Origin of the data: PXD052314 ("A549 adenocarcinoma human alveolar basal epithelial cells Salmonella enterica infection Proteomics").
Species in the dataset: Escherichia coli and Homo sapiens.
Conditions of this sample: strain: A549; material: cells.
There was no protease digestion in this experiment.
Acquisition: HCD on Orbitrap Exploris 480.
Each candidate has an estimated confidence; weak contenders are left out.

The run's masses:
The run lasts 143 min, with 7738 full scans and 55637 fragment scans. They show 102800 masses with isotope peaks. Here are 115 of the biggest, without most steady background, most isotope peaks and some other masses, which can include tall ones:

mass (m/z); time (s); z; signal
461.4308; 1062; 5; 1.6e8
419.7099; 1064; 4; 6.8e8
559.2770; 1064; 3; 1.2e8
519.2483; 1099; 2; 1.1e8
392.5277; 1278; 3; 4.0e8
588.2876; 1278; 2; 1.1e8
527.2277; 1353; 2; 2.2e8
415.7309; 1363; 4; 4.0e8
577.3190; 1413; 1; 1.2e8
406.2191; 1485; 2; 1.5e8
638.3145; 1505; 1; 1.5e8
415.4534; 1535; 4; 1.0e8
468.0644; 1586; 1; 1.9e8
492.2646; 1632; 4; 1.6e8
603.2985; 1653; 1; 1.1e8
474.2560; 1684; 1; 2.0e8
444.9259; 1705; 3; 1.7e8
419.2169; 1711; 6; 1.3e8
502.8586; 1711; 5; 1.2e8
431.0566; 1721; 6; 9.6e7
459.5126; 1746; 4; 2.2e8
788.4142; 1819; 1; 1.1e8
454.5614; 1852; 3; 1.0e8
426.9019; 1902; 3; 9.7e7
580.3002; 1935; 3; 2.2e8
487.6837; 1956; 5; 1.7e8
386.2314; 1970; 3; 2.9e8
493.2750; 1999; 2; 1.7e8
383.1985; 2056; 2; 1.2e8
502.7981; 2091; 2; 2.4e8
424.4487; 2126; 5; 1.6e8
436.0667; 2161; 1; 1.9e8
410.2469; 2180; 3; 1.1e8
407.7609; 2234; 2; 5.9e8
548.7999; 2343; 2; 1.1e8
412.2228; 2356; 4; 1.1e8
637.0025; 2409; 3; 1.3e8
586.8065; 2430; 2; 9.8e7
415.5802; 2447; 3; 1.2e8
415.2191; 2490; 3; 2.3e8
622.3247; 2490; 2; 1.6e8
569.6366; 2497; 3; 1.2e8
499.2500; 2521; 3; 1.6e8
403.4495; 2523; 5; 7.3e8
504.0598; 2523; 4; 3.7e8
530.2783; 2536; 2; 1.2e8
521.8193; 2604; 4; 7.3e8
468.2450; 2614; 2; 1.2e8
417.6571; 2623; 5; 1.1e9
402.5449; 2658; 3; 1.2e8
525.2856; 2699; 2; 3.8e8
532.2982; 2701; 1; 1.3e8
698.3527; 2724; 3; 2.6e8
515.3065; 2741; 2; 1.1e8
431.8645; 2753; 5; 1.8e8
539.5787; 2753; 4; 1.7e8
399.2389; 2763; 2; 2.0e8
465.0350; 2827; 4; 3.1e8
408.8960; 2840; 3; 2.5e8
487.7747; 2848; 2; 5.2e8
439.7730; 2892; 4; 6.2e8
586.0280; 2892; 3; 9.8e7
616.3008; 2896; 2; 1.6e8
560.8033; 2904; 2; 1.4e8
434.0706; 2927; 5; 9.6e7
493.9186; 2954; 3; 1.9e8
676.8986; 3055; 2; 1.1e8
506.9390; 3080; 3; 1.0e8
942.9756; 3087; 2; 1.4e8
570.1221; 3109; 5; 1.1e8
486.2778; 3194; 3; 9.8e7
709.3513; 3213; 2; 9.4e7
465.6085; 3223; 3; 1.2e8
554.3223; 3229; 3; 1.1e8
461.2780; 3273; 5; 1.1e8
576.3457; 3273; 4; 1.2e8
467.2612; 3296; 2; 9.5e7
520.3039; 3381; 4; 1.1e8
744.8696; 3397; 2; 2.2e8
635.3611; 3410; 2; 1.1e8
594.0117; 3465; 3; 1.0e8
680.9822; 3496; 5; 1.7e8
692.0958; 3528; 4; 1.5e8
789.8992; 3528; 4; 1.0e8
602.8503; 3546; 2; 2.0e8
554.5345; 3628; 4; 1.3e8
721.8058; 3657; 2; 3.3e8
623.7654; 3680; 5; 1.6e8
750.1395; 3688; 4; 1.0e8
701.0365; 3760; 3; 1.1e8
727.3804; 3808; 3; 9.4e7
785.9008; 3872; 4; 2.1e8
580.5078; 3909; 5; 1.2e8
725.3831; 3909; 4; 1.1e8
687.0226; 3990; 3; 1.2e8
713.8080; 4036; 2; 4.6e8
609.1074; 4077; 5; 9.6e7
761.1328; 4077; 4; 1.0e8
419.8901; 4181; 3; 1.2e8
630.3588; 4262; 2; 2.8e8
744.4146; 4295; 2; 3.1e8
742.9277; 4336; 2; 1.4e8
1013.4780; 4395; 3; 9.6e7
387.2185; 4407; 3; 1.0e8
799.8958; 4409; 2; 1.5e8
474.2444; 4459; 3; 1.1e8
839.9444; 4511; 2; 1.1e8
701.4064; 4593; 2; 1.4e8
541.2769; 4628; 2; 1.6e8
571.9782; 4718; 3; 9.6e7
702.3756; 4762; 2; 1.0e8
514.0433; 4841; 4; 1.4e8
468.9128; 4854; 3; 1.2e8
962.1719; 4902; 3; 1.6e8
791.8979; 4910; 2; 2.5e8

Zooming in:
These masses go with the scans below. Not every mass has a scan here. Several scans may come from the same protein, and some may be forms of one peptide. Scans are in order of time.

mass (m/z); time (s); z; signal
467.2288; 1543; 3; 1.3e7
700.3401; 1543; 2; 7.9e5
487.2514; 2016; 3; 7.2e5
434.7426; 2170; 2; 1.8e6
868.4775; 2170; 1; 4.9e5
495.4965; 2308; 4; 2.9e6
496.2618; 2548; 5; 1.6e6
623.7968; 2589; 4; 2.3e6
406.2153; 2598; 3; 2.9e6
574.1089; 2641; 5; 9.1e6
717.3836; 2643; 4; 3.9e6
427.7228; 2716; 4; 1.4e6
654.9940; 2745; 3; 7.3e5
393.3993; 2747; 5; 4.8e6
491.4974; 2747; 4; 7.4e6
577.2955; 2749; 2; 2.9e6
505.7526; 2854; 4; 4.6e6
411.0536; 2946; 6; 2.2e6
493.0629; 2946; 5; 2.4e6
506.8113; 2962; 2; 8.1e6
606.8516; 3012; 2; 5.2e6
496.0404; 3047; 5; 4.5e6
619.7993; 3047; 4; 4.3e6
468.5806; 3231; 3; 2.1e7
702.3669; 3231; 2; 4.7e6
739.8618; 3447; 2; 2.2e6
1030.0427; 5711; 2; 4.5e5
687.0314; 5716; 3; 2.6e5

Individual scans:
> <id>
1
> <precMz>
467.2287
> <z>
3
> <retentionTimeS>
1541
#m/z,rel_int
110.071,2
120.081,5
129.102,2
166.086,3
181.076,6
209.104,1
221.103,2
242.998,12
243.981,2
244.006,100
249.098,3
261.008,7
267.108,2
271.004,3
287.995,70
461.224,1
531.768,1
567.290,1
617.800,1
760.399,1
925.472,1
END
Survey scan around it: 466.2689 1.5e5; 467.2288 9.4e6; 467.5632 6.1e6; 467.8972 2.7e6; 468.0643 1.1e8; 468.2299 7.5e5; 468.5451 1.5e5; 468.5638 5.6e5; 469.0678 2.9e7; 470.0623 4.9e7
Peak identities: 166.086 is y1, 925.472 is y7, 531.768 is y8++, 567.290 is y9++, 267.108 is b2, 617.800 is b10++, 249.098 is b2-H2O, 461.224 is p-H2O+++, 110.071 is imm H, 120.081 is imm F
Assignment: EHAHNMRVMKF - 90%

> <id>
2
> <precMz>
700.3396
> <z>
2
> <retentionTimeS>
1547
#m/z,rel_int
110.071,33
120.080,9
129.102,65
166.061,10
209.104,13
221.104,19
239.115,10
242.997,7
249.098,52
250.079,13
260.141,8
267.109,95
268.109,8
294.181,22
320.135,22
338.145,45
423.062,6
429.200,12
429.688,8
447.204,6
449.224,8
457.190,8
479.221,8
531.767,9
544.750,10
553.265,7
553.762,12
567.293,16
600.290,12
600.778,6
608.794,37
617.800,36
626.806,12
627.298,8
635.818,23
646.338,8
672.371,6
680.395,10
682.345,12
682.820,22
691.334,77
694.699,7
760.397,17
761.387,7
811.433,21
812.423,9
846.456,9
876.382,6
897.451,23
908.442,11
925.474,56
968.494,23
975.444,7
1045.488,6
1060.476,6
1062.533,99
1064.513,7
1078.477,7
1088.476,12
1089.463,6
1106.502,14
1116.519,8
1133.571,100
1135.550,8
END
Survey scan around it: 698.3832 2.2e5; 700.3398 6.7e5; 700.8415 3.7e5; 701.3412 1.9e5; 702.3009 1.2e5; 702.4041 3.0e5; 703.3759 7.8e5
The same neutral mass as scan 1, at another charge and at about the same time. Recurring here: scan 1's b2, b10++, y7, y8++ and y9++.
Peak identities: 294.181 is y2, 680.395 is y5, 811.433 is y6, 925.474 is y7, 1062.533 is y8, 531.767 is y8++, 1133.571 is y9, 567.293 is y9++, 635.818 is y10++, 267.109 is b2, 338.145 is b3, 876.382 is b7, 1106.502 is b9, 617.800 is b10++, 908.442 is y7-NH3, 627.298 is y10-NH3++, 249.098 is b2-H2O, 320.135 is b3-H2O, 457.190 is b4-H2O, 429.688 is b7-H2O++, 479.221 is b8-H2O++, 1088.476 is b9-H2O, 1089.463 is b9-NH3, 544.750 is b9-H2O++, 608.794 is b10-H2O++, 239.115 is a2, 691.334 is p-H2O++, 209.104 is internal-HA, 260.141 is internal-MK, 110.071 is imm H, 120.080 is imm F
Assignment: EHAHNMRVMKF - 99%

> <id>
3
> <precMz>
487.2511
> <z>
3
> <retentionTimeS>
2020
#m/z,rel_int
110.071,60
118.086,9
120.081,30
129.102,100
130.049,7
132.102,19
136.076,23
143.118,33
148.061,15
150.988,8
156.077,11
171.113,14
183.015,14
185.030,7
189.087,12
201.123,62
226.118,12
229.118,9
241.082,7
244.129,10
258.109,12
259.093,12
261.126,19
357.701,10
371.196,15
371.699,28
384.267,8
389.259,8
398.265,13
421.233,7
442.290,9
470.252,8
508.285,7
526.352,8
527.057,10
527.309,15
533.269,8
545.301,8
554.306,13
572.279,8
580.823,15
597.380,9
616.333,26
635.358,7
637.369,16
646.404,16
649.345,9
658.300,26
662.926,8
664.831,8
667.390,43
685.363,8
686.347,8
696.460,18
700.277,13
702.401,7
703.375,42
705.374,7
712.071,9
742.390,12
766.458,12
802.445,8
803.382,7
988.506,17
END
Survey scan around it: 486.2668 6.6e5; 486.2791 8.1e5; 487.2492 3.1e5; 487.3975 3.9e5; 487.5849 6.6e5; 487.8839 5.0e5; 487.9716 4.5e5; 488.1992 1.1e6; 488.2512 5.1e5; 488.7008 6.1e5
Peak identities: 132.102 is y1, 545.301 is y4, 616.333 is y5, 703.375 is y6, 802.445 is y7, 988.506 is y9, 229.118 is b2, 658.300 is b6, 664.831 is b12++, 371.196 is y3-H2O, 685.363 is y6-H2O, 686.347 is y6-NH3, 201.123 is a2
Assignment: DIDKGEVSARQEL - 99%

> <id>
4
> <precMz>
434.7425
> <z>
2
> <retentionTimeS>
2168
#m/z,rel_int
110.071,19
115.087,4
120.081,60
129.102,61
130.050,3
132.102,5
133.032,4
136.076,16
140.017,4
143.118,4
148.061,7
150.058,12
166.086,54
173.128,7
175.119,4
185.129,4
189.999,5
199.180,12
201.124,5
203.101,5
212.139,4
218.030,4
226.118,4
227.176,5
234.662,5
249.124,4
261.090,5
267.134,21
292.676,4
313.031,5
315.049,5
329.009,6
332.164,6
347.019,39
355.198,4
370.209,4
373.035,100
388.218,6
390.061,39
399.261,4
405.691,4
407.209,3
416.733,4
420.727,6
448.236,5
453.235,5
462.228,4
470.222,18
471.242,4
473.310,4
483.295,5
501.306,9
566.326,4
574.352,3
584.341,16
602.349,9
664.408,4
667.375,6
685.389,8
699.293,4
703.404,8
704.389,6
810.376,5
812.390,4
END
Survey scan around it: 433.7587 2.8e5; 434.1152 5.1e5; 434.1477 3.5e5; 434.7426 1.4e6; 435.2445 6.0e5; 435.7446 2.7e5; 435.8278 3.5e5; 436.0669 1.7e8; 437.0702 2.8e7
Peak identities: 166.086 is y1, 267.134 is y2, 388.218 is b4, 501.306 is b5, 602.349 is b6, 703.404 is b7, 249.124 is y2-H2O, 212.139 is b2-H2O, 370.209 is b4-H2O, 483.295 is b5-H2O, 584.341 is b6-H2O, 292.676 is b6-H2O++, 685.389 is b7-H2O, 473.310 is a5, 574.352 is a6, 120.081 is imm F
Assignment: KTGTITTF - 85%

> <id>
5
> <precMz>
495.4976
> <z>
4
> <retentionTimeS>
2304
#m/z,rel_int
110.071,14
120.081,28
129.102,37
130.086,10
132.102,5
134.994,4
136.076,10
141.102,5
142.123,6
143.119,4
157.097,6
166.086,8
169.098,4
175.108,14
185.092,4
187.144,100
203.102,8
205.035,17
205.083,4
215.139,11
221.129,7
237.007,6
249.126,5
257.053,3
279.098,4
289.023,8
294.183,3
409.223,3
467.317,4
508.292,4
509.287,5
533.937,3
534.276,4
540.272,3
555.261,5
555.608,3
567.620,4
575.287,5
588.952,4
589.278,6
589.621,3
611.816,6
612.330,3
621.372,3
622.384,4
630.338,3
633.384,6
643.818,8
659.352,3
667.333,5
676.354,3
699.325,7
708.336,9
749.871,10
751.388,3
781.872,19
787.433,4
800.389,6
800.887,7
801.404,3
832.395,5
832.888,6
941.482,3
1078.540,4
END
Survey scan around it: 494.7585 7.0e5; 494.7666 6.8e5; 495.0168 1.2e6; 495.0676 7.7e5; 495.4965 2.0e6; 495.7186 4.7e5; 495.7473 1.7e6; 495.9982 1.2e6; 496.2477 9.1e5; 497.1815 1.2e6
Peak identities: 166.086 is y1, 294.183 is y2, 941.482 is y7, 1078.540 is y8, 575.287 is y9++, 643.818 is y10++, 708.336 is y11++, 781.872 is y12++, 832.395 is y13++, 555.261 is y13+++, 588.952 is y14+++, 215.139 is b2, 611.816 is y10-CH4SO++, 699.325 is y11-H2O++, 749.871 is y12-CH4SO++, 187.144 is a2, 175.108 is internal-TT-CO, 185.092 is internal-TT-H2O, 203.102 is internal-TT, 110.071 is imm H, 120.081 is imm F
Assignment: TITTFEHAHNMRVM[Oxidation]KF - 60% / TITTFEHAHNM[Oxidation]RVMKF - 40%
The doubt is over which residue is modified.

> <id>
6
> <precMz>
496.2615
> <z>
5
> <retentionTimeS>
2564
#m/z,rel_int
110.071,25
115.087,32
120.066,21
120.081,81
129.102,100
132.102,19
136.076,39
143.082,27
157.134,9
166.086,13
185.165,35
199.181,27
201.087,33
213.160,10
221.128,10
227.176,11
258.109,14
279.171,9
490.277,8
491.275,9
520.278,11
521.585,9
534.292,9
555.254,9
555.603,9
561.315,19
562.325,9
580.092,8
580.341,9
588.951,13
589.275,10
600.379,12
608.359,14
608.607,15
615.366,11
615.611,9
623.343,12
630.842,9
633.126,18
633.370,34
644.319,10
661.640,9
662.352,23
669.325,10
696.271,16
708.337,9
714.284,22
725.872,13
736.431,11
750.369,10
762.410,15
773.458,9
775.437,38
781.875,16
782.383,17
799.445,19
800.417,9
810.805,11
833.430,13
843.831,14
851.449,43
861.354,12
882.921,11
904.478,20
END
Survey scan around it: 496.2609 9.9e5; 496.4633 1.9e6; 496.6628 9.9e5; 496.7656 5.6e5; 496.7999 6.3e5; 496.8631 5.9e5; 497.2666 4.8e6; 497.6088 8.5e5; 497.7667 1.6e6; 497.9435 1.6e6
Peak identities: 166.086 is y1, 708.337 is y11++, 781.875 is y12++, 521.585 is y12+++, 882.921 is y14++, 588.951 is y14+++, 213.160 is b2, 600.379 is b6, 185.165 is a2, 110.071 is imm H, 120.081 is imm F, 782.383 is y12++ isotope
Assignment: LVKTGTITTFEHAHNM[Oxidation]RVMKF - 50% / LVKTGTITTFEHAHNMRVM[Oxidation]KF - 40%
The doubt is over which residue is modified.

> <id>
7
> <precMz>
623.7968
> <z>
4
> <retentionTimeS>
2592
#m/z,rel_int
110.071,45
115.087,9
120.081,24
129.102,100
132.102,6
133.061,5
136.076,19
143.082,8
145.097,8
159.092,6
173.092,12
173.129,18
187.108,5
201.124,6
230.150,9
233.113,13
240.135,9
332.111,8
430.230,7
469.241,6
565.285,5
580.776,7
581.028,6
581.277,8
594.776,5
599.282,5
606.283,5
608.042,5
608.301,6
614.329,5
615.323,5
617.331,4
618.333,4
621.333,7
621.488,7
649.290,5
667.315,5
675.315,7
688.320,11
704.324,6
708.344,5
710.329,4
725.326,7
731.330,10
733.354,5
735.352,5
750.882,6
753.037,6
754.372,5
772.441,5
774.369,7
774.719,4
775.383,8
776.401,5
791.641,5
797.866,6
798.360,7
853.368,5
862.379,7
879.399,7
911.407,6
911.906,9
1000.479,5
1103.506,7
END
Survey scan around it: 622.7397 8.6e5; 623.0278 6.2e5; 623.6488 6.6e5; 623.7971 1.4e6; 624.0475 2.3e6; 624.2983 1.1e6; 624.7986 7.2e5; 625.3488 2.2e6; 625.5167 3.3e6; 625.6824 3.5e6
Peak identities: 233.113 is y2, 469.241 is y4, 731.330 is y6, 911.407 is y15++, 688.320 is y18+++, 580.776 is y20++++, 173.092 is b2, 430.230 is b4, 725.326 is b13++, 675.315 is b18+++, 708.344 is b19+++, 145.097 is a2, 110.071 is imm H, 120.081 is imm F, 581.028 is y20++++ isotope, 581.277 is y20++++ 2nd isotope, 911.906 is y15++ isotope
Assignment: ATKEGALCEENM[Oxidation]RGVRFDVHDV - 90%

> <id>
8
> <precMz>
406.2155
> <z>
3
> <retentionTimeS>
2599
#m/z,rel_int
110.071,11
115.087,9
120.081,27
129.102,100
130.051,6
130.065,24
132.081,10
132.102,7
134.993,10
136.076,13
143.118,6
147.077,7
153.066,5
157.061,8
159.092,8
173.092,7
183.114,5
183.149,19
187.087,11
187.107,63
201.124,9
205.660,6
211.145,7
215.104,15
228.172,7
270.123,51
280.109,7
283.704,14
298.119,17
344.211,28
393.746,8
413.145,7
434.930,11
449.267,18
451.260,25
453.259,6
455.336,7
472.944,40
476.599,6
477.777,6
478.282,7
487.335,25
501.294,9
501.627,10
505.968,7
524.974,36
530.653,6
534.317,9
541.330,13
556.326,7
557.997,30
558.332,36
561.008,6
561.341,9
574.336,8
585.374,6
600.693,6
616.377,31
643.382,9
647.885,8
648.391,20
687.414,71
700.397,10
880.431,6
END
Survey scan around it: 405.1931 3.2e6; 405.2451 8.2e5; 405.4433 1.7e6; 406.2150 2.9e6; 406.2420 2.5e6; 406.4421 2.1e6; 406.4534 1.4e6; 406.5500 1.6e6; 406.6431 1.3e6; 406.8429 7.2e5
Peak identities: 132.102 is y1, 487.335 is y4, 616.377 is y5, 687.414 is y6, 344.211 is y6++, 393.746 is y7++, 451.260 is y8++, 298.119 is b2-H2O, 413.145 is b3-H2O, 159.092 is imm W
Assignment: EWDVAEARKI - 99%

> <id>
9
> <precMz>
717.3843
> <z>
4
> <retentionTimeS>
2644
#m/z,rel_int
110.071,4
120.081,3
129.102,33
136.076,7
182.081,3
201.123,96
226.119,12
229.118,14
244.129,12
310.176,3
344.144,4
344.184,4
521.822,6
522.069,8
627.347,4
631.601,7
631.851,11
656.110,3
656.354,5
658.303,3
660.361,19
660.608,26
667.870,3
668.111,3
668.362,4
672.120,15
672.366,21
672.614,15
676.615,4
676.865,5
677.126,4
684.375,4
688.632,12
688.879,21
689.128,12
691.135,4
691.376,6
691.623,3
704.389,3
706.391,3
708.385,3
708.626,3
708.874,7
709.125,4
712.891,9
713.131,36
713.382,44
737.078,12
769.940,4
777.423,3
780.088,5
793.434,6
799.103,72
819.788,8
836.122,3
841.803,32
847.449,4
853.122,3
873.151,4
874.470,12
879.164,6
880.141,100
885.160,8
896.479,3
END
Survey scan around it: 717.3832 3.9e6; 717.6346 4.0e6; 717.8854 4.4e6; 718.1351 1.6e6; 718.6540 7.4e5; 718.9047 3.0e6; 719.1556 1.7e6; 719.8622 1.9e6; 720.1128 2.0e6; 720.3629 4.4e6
Peak identities: 182.081 is y1, 310.176 is y2, 769.940 is y12++, 737.078 is y18+++, 780.088 is y19+++, 799.103 is y20+++, 841.803 is y21+++, 631.601 is y21++++, 880.141 is y22+++, 660.361 is y22++++, 688.632 is y23++++, 229.118 is b2, 344.144 is b3, 658.303 is b6, 853.122 is b22+++, 704.389 is y11-H2O++, 201.123 is a2, 712.891 is p-H2O++++, 713.131 is p-NH3++++, 244.129 is internal-DK, 136.076 is imm Y, 631.851 is y21++++ isotope, 660.608 is y22++++ isotope, 688.879 is y23++++ isotope, 689.128 is y23++++ 2nd isotope, 713.382 is p-NH3++++ isotope
Assignment: DIDKGEVSARQELKQRARYLAEKY - 90%

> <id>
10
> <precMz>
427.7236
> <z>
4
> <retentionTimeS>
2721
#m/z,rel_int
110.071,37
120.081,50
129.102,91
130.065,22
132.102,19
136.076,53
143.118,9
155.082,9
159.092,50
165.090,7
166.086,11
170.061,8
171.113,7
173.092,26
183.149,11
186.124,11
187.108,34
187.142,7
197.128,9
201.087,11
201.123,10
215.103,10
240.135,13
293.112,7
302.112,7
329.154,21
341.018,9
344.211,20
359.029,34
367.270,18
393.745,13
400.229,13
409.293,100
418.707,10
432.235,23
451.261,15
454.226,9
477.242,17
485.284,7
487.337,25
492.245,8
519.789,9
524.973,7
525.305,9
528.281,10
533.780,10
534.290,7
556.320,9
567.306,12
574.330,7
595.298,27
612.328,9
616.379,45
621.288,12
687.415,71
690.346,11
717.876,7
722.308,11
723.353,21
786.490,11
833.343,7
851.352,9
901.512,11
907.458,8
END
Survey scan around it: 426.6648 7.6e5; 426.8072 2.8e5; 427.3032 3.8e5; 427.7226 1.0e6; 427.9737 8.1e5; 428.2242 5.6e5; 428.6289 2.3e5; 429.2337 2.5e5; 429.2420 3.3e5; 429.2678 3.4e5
Compared with scan 8, the neutral mass is about 491.24 Da heavier. Recurring here: scan 8's y1, y4, y5, y6, y6++, y7++ and y8++.
Peak identities: 132.102 is y1, 487.337 is y4, 616.379 is y5, 687.415 is y6, 344.211 is y6++, 786.490 is y7, 393.745 is y7++, 901.512 is y8, 451.261 is y8++, 690.346 is y11++, 201.087 is b2, 492.245 is b4, 621.288 is b5, 173.092 is a2, 485.284 is internal-EARK, 136.076 is imm Y, 159.092 is imm W
Assignment: AEKYEWDVAEARKI - 99%

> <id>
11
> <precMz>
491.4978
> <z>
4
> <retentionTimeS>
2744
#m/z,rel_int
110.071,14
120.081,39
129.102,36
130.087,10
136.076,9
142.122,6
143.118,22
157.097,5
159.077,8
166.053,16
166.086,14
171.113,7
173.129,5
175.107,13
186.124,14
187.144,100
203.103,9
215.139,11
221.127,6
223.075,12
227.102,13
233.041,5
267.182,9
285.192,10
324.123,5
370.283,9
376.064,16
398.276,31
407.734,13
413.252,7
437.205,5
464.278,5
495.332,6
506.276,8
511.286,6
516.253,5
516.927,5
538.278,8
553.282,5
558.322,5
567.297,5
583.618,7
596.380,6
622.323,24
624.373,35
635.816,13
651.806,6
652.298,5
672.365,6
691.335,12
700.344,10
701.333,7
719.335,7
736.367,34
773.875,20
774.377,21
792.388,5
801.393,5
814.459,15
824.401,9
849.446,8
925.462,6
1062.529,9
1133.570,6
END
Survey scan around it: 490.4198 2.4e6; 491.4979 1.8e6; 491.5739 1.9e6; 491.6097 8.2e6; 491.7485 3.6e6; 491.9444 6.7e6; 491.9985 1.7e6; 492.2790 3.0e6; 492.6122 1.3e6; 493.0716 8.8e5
Against scan 2, this peptide measures about 563.30 Da heavier. Shared peaks include scan 2's y7, y8, y9, y9++ and y10++.
Peak identities: 166.086 is y1, 925.462 is y7, 1062.529 is y8, 1133.570 is y9, 567.297 is y9++, 635.816 is y10++, 700.344 is y11++, 773.875 is y12++, 516.253 is y12+++, 824.401 is y13++, 583.618 is y14+++, 215.139 is b2, 506.276 is y4-H2O, 691.335 is y11-H2O++, 187.144 is a2, 110.071 is imm H, 120.081 is imm F, 774.377 is y12++ isotope
Assignment: TITTFEHAHNMRVMKF - 99%
Apparently also in the isolation window: GKVIPELNGKLTGM[Oxidation] [z=3] - 166.053 is y1, 186.124 is b2, 223.075 is y2, 285.192 is b3, 324.123 is y3, 398.276 is b4, 437.205 is y4, 495.332 is b5, 622.323 is y6, 624.373 is b6, 736.367 is y7, 849.446 is y8

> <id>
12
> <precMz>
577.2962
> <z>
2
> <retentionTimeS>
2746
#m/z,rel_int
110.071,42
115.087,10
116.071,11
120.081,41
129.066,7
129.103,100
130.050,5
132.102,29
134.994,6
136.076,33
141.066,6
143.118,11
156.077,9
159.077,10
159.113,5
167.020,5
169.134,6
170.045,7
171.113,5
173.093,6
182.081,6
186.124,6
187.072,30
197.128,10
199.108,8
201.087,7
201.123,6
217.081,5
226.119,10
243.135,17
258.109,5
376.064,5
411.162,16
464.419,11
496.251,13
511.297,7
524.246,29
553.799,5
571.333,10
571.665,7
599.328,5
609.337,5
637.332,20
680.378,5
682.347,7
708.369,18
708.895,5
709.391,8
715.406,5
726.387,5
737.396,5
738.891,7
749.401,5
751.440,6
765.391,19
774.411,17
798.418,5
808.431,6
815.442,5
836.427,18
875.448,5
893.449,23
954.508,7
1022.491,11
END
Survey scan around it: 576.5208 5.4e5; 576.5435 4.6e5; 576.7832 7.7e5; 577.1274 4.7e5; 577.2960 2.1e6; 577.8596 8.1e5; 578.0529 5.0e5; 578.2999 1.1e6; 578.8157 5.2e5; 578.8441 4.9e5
Peak identities: 132.102 is y1, 411.162 is b4, 524.246 is b5, 637.332 is b6, 708.369 is b7, 765.391 is b8, 836.427 is b9, 893.449 is b10, 1022.491 is b11, 243.135 is y2-H2O, 496.251 is a5, 609.337 is a6, 680.378 is a7, 737.396 is a8, 808.431 is a9, 258.109 is internal-AGE, 110.071 is imm H
Assignment: SGEHIIAGAGEL - 99%

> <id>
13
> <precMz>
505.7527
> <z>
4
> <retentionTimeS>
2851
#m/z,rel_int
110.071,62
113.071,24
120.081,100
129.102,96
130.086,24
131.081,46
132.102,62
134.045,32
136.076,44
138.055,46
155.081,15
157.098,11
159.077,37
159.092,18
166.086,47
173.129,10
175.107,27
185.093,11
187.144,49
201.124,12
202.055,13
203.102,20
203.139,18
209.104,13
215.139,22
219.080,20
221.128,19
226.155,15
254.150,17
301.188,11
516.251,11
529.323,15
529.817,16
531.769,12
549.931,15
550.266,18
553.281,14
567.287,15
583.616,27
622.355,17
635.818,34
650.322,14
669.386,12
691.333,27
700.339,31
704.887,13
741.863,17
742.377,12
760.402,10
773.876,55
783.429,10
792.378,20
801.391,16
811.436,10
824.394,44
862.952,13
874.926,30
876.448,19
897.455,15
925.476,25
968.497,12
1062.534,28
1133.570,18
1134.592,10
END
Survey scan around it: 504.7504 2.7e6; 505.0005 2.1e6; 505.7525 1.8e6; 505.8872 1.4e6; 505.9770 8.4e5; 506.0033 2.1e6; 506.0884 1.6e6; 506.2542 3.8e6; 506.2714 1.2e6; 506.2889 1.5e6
Compared with scan 11, this peptide measures about 57.02 Da heavier. Recurring here: that scan's y9, y9++, y10++, y11++, y12++, y12+++, y13++ and y14+++.
Peak identities: 166.086 is y1, 811.436 is y6, 925.476 is y7, 1062.534 is y8, 531.769 is y8++, 1133.570 is y9, 567.287 is y9++, 635.818 is y10++, 700.339 is y11++, 773.876 is y12++, 516.251 is y12+++, 824.394 is y13++, 549.931 is y13+++, 874.926 is y14++, 583.616 is y14+++, 159.077 is b2, 691.333 is y11-H2O++, 254.150 is b3-H2O, 131.081 is a2, 175.107 is internal-TT-CO, 185.093 is internal-TT-H2O, 187.144 is internal-TI-CO, 203.102 is internal-TT, 209.104 is internal-HA, 215.139 is internal-TI, 110.071 is imm H, 120.081 is imm F, 550.266 is y13+++ isotope
Assignment: GTITTFEHAHNMRVMKF - 99%

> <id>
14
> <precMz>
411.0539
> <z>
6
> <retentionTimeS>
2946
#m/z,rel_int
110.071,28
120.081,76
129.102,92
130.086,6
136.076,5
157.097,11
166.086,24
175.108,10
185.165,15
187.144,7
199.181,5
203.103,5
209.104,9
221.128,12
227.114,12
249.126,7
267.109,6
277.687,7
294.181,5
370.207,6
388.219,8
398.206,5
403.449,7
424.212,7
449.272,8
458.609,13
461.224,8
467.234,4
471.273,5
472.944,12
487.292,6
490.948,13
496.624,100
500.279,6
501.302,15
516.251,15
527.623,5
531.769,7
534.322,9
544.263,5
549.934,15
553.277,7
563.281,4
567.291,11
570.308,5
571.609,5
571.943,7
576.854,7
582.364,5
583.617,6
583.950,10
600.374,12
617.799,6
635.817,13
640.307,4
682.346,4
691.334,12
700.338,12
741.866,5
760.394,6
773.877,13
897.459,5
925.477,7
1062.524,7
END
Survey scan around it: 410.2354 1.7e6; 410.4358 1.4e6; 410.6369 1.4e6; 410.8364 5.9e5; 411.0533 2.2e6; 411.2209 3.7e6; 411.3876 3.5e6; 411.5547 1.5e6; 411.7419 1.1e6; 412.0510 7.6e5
Relative to scan 13, this peptide measures about 441.30 Da heavier. Recurring here: that scan's y8++, y9++, y10++, y11++, y12++, y12+++, y13+++ and y14+++. Moved by the same mass: scan 13's b2 to 600.374 (b6 here).
Peak identities: 166.086 is y1, 294.181 is y2, 925.477 is y7, 1062.524 is y8, 531.769 is y8++, 567.291 is y9++, 635.817 is y10++, 424.212 is y10+++, 700.338 is y11++, 467.234 is y11+++, 773.877 is y12++, 516.251 is y12+++, 549.934 is y13+++, 583.617 is y14+++, 600.374 is b6, 691.334 is y11-H2O++, 582.364 is b6-H2O, 449.272 is b9-H2O++, 760.394 is b14-NH3++, 185.165 is a2, 388.219 is internal-KTGT, 110.071 is imm H, 120.081 is imm F, 583.950 is y14+++ isotope
Assignment: LVKTGTITTFEHAHNMRVMKF - 99%

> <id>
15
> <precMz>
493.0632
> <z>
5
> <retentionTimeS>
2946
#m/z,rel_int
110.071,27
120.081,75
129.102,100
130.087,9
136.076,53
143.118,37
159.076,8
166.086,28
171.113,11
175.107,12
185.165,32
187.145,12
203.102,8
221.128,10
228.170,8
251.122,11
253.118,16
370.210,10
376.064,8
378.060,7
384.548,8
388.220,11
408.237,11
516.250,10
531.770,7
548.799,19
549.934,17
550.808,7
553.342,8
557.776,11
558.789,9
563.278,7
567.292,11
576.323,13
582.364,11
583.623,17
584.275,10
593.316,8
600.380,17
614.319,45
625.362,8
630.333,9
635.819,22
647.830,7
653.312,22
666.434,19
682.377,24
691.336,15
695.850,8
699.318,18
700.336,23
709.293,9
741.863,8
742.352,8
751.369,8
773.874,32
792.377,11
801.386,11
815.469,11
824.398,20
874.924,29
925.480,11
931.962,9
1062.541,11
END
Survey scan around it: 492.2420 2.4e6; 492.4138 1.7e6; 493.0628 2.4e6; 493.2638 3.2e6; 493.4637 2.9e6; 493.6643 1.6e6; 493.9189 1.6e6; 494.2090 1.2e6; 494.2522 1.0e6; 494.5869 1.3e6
The same neutral mass as scan 14, at another charge and at about the same time. The peaks in common include scan 14's y8++, y9++, y10++, y11++, y12++, y12+++, y13+++ and y14+++.
Peak identities: 166.086 is y1, 925.480 is y7, 1062.541 is y8, 531.770 is y8++, 567.292 is y9++, 635.819 is y10++, 700.336 is y11++, 773.874 is y12++, 516.250 is y12+++, 824.398 is y13++, 549.934 is y13+++, 874.924 is y14++, 583.623 is y14+++, 600.380 is b6, 691.336 is y11-H2O++, 582.364 is b6-H2O, 185.165 is a2, 388.220 is internal-KTGT, 110.071 is imm H, 120.081 is imm F
Assignment: LVKTGTITTFEHAHNMRVMKF - 99%

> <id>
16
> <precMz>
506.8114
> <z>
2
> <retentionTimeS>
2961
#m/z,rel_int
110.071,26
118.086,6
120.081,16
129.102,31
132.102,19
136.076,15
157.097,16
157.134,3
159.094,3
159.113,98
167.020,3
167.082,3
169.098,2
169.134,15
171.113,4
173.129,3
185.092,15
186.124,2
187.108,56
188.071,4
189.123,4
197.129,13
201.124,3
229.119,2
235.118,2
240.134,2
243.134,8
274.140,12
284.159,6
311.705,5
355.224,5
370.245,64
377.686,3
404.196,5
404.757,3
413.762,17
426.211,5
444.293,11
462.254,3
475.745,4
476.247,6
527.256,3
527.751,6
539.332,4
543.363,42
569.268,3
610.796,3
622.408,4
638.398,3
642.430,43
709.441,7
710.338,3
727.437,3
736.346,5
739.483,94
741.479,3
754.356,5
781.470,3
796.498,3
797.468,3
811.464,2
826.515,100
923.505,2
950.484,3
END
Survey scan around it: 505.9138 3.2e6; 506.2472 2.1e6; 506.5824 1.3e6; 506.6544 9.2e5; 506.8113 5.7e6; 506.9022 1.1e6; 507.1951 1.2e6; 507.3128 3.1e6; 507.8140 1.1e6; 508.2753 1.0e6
Peak identities: 118.086 is y1, 189.123 is y2, 444.293 is y4, 543.363 is y5, 642.430 is y6, 739.483 is y7, 370.245 is y7++, 826.515 is y8, 413.762 is y8++, 187.108 is b2, 274.140 is b3, 171.113 is y2-H2O, 404.757 is y8-H2O++, 169.098 is b2-H2O, 159.113 is a2, 157.097 is internal-SP-CO, 167.082 is internal-SP-H2O, 169.134 is internal-PV-CO, 185.092 is internal-SP, 197.129 is internal-PV, 284.159 is internal-VSP, 622.408 is internal-PVVRVA
Assignment: SVSPVVRVAV - 99%

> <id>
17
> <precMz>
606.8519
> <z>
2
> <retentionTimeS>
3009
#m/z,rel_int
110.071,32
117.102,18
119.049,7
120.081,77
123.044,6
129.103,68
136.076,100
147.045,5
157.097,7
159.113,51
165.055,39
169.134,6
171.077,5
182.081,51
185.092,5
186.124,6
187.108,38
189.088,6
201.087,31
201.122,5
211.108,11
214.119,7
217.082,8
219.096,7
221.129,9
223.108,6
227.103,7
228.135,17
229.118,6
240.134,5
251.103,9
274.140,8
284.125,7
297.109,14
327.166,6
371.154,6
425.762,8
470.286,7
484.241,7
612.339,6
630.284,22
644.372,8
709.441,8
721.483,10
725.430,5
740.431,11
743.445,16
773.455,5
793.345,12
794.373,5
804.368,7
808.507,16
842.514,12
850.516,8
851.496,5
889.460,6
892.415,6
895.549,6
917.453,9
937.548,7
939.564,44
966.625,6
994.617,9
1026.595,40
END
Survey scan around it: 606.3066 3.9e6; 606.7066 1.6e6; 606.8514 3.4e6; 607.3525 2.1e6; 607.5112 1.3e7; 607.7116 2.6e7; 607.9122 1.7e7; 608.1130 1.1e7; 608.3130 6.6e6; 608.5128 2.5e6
Relative to scan 16, this peptide measures about 200.08 Da heavier. Shared peaks include that scan's b2 and b3. Moved by the same mass, divided by the ion's charge: scan 16's y4 to 644.372 (y6 here), y5 to 743.445 (y7 here), y6 to 842.514 (y8 here), y7 to 939.564 (y9 here), y7++ to 470.286 (y9++ here).
Peak identities: 219.096 is y2, 644.372 is y6, 743.445 is y7, 842.514 is y8, 939.564 is y9, 470.286 is y9++, 1026.595 is y10, 187.108 is b2, 274.140 is b3, 725.430 is b7, 895.549 is b9, 994.617 is b10, 201.087 is y2-H2O, 159.113 is a2
Assignment: SVSPVVRVAVEA - 99%

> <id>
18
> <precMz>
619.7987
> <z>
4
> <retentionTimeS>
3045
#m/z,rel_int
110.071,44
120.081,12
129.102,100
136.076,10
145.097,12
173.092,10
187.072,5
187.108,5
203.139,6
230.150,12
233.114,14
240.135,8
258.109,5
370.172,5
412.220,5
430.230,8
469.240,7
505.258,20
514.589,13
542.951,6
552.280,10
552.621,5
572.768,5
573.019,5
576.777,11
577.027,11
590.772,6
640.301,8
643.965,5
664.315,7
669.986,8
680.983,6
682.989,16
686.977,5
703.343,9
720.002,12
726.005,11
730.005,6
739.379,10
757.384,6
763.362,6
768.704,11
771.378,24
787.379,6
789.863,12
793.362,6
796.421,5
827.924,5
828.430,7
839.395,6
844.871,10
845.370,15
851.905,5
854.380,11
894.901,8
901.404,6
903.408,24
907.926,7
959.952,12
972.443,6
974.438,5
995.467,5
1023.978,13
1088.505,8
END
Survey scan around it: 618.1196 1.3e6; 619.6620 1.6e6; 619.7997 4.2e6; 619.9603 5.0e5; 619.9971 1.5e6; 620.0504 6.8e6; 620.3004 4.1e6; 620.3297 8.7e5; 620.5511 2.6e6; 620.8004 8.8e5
Compared with scan 7, this peptide measures about 15.99 Da lighter. The peaks in common include scan 7's b2, b4, y2 and y4. Shifted by that mass, divided by the ion's charge: that scan's b18+++ to 669.986, y18+++ to 682.989, y20++++ to 576.777.
Peak identities: 233.114 is y2, 370.172 is y3, 469.240 is y4, 787.379 is y13++, 851.905 is y14++, 959.952 is y16++, 640.301 is y16+++, 995.467 is y17++, 1023.978 is y18++, 682.989 is y18+++, 1088.505 is y19++, 726.005 is y19+++, 768.704 is y20+++, 576.777 is y20++++, 173.092 is b2, 430.230 is b4, 669.986 is b18+++, 894.901 is y15-NH3++, 412.220 is b4-H2O, 145.097 is a2, 258.109 is internal-EGA, 110.071 is imm H, 120.081 is imm F, 577.027 is y20++++ isotope
Assignment: ATKEGALCEENMRGVRFDVHDV - 90%

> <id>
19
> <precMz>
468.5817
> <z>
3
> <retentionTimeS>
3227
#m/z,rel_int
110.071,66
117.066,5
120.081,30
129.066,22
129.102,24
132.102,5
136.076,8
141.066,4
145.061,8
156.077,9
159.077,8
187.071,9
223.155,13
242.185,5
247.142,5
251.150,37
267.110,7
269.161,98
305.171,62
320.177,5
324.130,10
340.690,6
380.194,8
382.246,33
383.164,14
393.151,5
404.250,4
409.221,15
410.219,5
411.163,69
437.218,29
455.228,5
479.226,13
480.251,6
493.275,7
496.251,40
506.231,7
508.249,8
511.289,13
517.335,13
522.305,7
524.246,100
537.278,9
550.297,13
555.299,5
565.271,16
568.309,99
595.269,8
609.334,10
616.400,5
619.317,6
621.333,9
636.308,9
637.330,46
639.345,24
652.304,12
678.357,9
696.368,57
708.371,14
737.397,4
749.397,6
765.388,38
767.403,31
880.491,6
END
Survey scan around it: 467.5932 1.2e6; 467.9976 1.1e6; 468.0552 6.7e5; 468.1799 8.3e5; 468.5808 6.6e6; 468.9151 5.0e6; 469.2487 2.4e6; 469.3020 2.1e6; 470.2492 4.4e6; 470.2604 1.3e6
Compared with scan 12, the neutral mass is about 250.15 Da heavier. The peaks in common include scan 12's b4, b5, b6, b7, b8 and y1.
Peak identities: 132.102 is y1, 269.161 is y2, 382.246 is y3, 511.289 is y4, 568.309 is y5, 639.345 is y6, 320.177 is y6++, 696.368 is y7, 767.403 is y8, 880.491 is y9, 145.061 is b2, 411.163 is b4, 524.246 is b5, 637.330 is b6, 708.371 is b7, 765.388 is b8, 251.150 is y2-H2O, 493.275 is y4-H2O, 247.142 is y4-H2O++, 550.297 is y5-H2O, 621.333 is y6-H2O, 678.357 is y7-H2O, 749.397 is y8-H2O, 393.151 is b4-H2O, 506.231 is b5-H2O, 619.317 is b6-H2O, 117.066 is a2, 496.251 is a5, 609.334 is a6, 737.397 is a8, 129.066 is internal-AG, 159.077 is internal-GE-CO, 187.071 is internal-GE, 267.110 is internal-EH, 324.130 is internal-GEH, 380.194 is internal-EHI, 437.218 is internal-GEHI, 110.071 is imm H
Assignment: SGEHIIAGAGELHL - 99%

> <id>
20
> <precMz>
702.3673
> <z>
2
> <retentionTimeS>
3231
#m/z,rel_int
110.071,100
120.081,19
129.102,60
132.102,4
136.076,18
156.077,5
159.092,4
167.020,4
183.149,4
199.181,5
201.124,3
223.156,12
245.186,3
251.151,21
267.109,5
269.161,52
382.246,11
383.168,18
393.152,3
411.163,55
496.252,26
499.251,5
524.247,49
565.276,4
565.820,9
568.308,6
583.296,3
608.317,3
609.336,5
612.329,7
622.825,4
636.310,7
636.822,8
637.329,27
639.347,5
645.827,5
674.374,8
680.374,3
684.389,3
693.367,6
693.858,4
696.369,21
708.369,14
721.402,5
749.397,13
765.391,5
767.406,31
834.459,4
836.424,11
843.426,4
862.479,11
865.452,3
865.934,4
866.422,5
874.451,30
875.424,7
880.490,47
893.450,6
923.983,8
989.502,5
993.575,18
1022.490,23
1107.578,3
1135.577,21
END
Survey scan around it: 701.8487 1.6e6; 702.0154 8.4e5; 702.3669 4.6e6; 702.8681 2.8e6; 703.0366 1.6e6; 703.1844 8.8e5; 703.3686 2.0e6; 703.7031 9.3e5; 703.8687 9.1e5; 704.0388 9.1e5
The same neutral mass as scan 19, in a different charge state and at about the same time. Shared peaks include scan 19's y1, y2, y3, y5, y6, y7, y8 and y9.
Peak identities: 132.102 is y1, 269.161 is y2, 382.246 is y3, 568.308 is y5, 639.347 is y6, 696.369 is y7, 767.406 is y8, 880.490 is y9, 993.575 is y10, 565.820 is y11++, 411.163 is b4, 524.247 is b5, 637.329 is b6, 708.369 is b7, 765.391 is b8, 836.424 is b9, 893.450 is b10, 1022.490 is b11, 1135.577 is b12, 636.822 is b13++, 251.151 is y2-H2O, 749.397 is y8-H2O, 862.479 is y9-H2O, 393.152 is b4-H2O, 383.168 is a4, 496.252 is a5, 609.336 is a6, 680.374 is a7, 865.452 is a10, 1107.578 is a12, 693.367 is p-H2O++, 693.858 is p-NH3++, 267.109 is internal-EH, 110.071 is imm H
Assignment: SGEHIIAGAGELHL - 99%

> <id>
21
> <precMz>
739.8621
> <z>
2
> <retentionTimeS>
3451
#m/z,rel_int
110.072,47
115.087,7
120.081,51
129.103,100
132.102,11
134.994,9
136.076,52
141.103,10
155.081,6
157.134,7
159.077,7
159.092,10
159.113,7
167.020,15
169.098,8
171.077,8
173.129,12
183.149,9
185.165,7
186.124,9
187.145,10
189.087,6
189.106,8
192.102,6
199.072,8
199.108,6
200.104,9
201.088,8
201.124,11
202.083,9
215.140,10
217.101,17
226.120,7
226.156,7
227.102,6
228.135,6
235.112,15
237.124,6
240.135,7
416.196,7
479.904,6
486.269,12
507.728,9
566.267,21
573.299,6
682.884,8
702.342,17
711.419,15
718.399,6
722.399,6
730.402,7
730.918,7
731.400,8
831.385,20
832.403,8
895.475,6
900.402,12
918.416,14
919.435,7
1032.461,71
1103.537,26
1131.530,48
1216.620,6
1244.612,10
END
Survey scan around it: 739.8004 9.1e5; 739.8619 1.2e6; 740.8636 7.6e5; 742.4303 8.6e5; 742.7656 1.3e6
Peak identities: 132.102 is y1, 235.112 is y2, 486.269 is b4, 573.299 is b5, 702.342 is b6, 831.385 is b7, 416.196 is b7++, 918.416 is b8, 1032.461 is b9, 1131.530 is b10, 566.267 is b10++, 1244.612 is b11, 217.101 is y2-H2O, 900.402 is b8-H2O, 507.728 is b9-H2O++, 1103.537 is a10, 1216.620 is a11
Assignment: RETVSEESNVLCL - 99%

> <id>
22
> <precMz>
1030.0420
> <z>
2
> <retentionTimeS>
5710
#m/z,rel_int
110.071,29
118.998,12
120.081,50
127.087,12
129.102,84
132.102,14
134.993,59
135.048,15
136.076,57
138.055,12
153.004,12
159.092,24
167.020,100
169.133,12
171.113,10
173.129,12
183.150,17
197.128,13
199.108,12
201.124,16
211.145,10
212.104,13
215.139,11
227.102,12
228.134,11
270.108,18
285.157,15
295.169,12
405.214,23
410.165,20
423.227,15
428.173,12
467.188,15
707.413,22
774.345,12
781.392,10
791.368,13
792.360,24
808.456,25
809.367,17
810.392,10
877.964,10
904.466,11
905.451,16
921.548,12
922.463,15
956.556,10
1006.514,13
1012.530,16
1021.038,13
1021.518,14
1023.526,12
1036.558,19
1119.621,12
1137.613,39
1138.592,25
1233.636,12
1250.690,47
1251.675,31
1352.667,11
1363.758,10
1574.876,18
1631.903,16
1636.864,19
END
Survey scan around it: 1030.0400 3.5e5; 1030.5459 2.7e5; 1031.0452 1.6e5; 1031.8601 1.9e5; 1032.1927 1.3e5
Peak identities: 132.102 is y1, 295.169 is y2, 423.227 is y3, 707.413 is y6, 808.456 is y7, 921.548 is y8, 1036.558 is y9, 1137.613 is y10, 1250.690 is y11, 1363.758 is y12, 1574.876 is y14, 1631.903 is y15, 270.108 is b3, 428.173 is b5, 809.367 is b9, 922.463 is b10, 1023.526 is b11, 1352.667 is b14, 1636.864 is b17, 405.214 is y3-H2O, 1119.621 is y10-H2O, 410.165 is b5-H2O, 467.188 is b6-H2O, 791.368 is b9-H2O, 792.360 is b9-NH3, 904.466 is b10-H2O, 905.451 is b10-NH3, 127.087 is a2, 1021.038 is p-H2O++, 1021.518 is p-NH3++, 197.128 is internal-LT-H2O, 212.104 is internal-PN, 215.139 is internal-LT, 228.134 is internal-NI, 285.157 is internal-GVQ, 136.076 is imm Y
Assignment: GPDGTGPNILTDITKGVQYL - 99%

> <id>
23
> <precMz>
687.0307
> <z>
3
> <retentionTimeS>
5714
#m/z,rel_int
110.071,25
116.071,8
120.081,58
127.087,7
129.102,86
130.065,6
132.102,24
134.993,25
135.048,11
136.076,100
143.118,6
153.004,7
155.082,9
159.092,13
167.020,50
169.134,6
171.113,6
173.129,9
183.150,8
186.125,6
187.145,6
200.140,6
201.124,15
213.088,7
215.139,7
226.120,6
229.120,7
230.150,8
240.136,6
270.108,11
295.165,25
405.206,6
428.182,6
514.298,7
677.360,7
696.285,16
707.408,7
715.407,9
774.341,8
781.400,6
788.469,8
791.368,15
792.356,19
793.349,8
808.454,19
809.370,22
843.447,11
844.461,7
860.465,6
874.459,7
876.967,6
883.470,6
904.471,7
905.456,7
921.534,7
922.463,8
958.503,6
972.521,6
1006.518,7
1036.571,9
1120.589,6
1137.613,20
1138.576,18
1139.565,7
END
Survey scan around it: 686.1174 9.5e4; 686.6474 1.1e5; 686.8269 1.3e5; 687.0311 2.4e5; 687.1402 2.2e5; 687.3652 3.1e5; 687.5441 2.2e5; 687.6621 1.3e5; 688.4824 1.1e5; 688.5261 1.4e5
The same neutral mass as scan 22, at another charge and at about the same time. Shared peaks include that scan's b10, y1, y2, y6, y7, y8, y9 and y10.
Peak identities: 132.102 is y1, 295.165 is y2, 707.408 is y6, 808.454 is y7, 921.534 is y8, 1036.571 is y9, 1137.613 is y10, 155.082 is b2, 270.108 is b3, 428.182 is b5, 696.285 is b8, 809.370 is b9, 922.463 is b10, 1120.589 is y10-NH3, 791.368 is b9-H2O, 792.356 is b9-NH3, 874.459 is b18-NH3++, 127.087 is a2, 136.076 is imm Y
Assignment: GPDGTGPNILTDITKGVQYL - 99%

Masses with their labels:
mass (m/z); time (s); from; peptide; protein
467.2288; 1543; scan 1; EHAHNMRVMKF; EEF2
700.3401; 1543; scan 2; EHAHNMRVMKF; EEF2
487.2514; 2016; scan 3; DIDKGEVSARQEL; EEF2
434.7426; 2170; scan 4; KTGTITTF; EEF2
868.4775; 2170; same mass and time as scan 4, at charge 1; KTGTITTF; EEF2
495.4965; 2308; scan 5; TITTFEHAHNMRVM[Oxidation]KF (site uncertain); EEF2
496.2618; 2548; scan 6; LVKTGTITTFEHAHNM[Oxidation]RVMKF (site uncertain); EEF2
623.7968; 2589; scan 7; ATKEGALCEENM[Oxidation]RGVRFDVHDV; EEF2
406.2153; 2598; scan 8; EWDVAEARKI; EEF2
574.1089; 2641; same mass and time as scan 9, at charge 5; DIDKGEVSARQELKQRARYLAEKY; EEF2
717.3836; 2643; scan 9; DIDKGEVSARQELKQRARYLAEKY; EEF2
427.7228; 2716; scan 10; AEKYEWDVAEARKI; EEF2
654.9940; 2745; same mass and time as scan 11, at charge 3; TITTFEHAHNMRVMKF; EEF2
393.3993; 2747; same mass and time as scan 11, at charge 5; TITTFEHAHNMRVMKF; EEF2
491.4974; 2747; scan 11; TITTFEHAHNMRVMKF; EEF2
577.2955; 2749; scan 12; SGEHIIAGAGEL; EEF2
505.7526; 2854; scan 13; GTITTFEHAHNMRVMKF; EEF2
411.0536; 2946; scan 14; LVKTGTITTFEHAHNMRVMKF; EEF2
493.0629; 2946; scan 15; LVKTGTITTFEHAHNMRVMKF; EEF2
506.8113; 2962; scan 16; SVSPVVRVAV; EEF2
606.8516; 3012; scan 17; SVSPVVRVAVEA; EEF2
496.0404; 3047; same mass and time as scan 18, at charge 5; ATKEGALCEENMRGVRFDVHDV; EEF2
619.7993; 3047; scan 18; ATKEGALCEENMRGVRFDVHDV; EEF2
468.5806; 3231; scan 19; SGEHIIAGAGELHL; EEF2
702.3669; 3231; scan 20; SGEHIIAGAGELHL; EEF2
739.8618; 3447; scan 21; RETVSEESNVLCL; EEF2
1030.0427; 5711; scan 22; GPDGTGPNILTDITKGVQYL; EEF2
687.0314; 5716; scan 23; GPDGTGPNILTDITKGVQYL; EEF2

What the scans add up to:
- Scans 1, 2, 3, 4, 5, 6, 7, 8, 9, 10, 11, 12, 13, 14, 15, 16, 17, 18, 19, 20, 21, 22 and 23: 16 peptides of Elongation factor 2 (EEF2, P13639). These scans cover residues 479-511, 541-554, 580-592, 616-649, 653-672 and 686-707 of its 858 residues.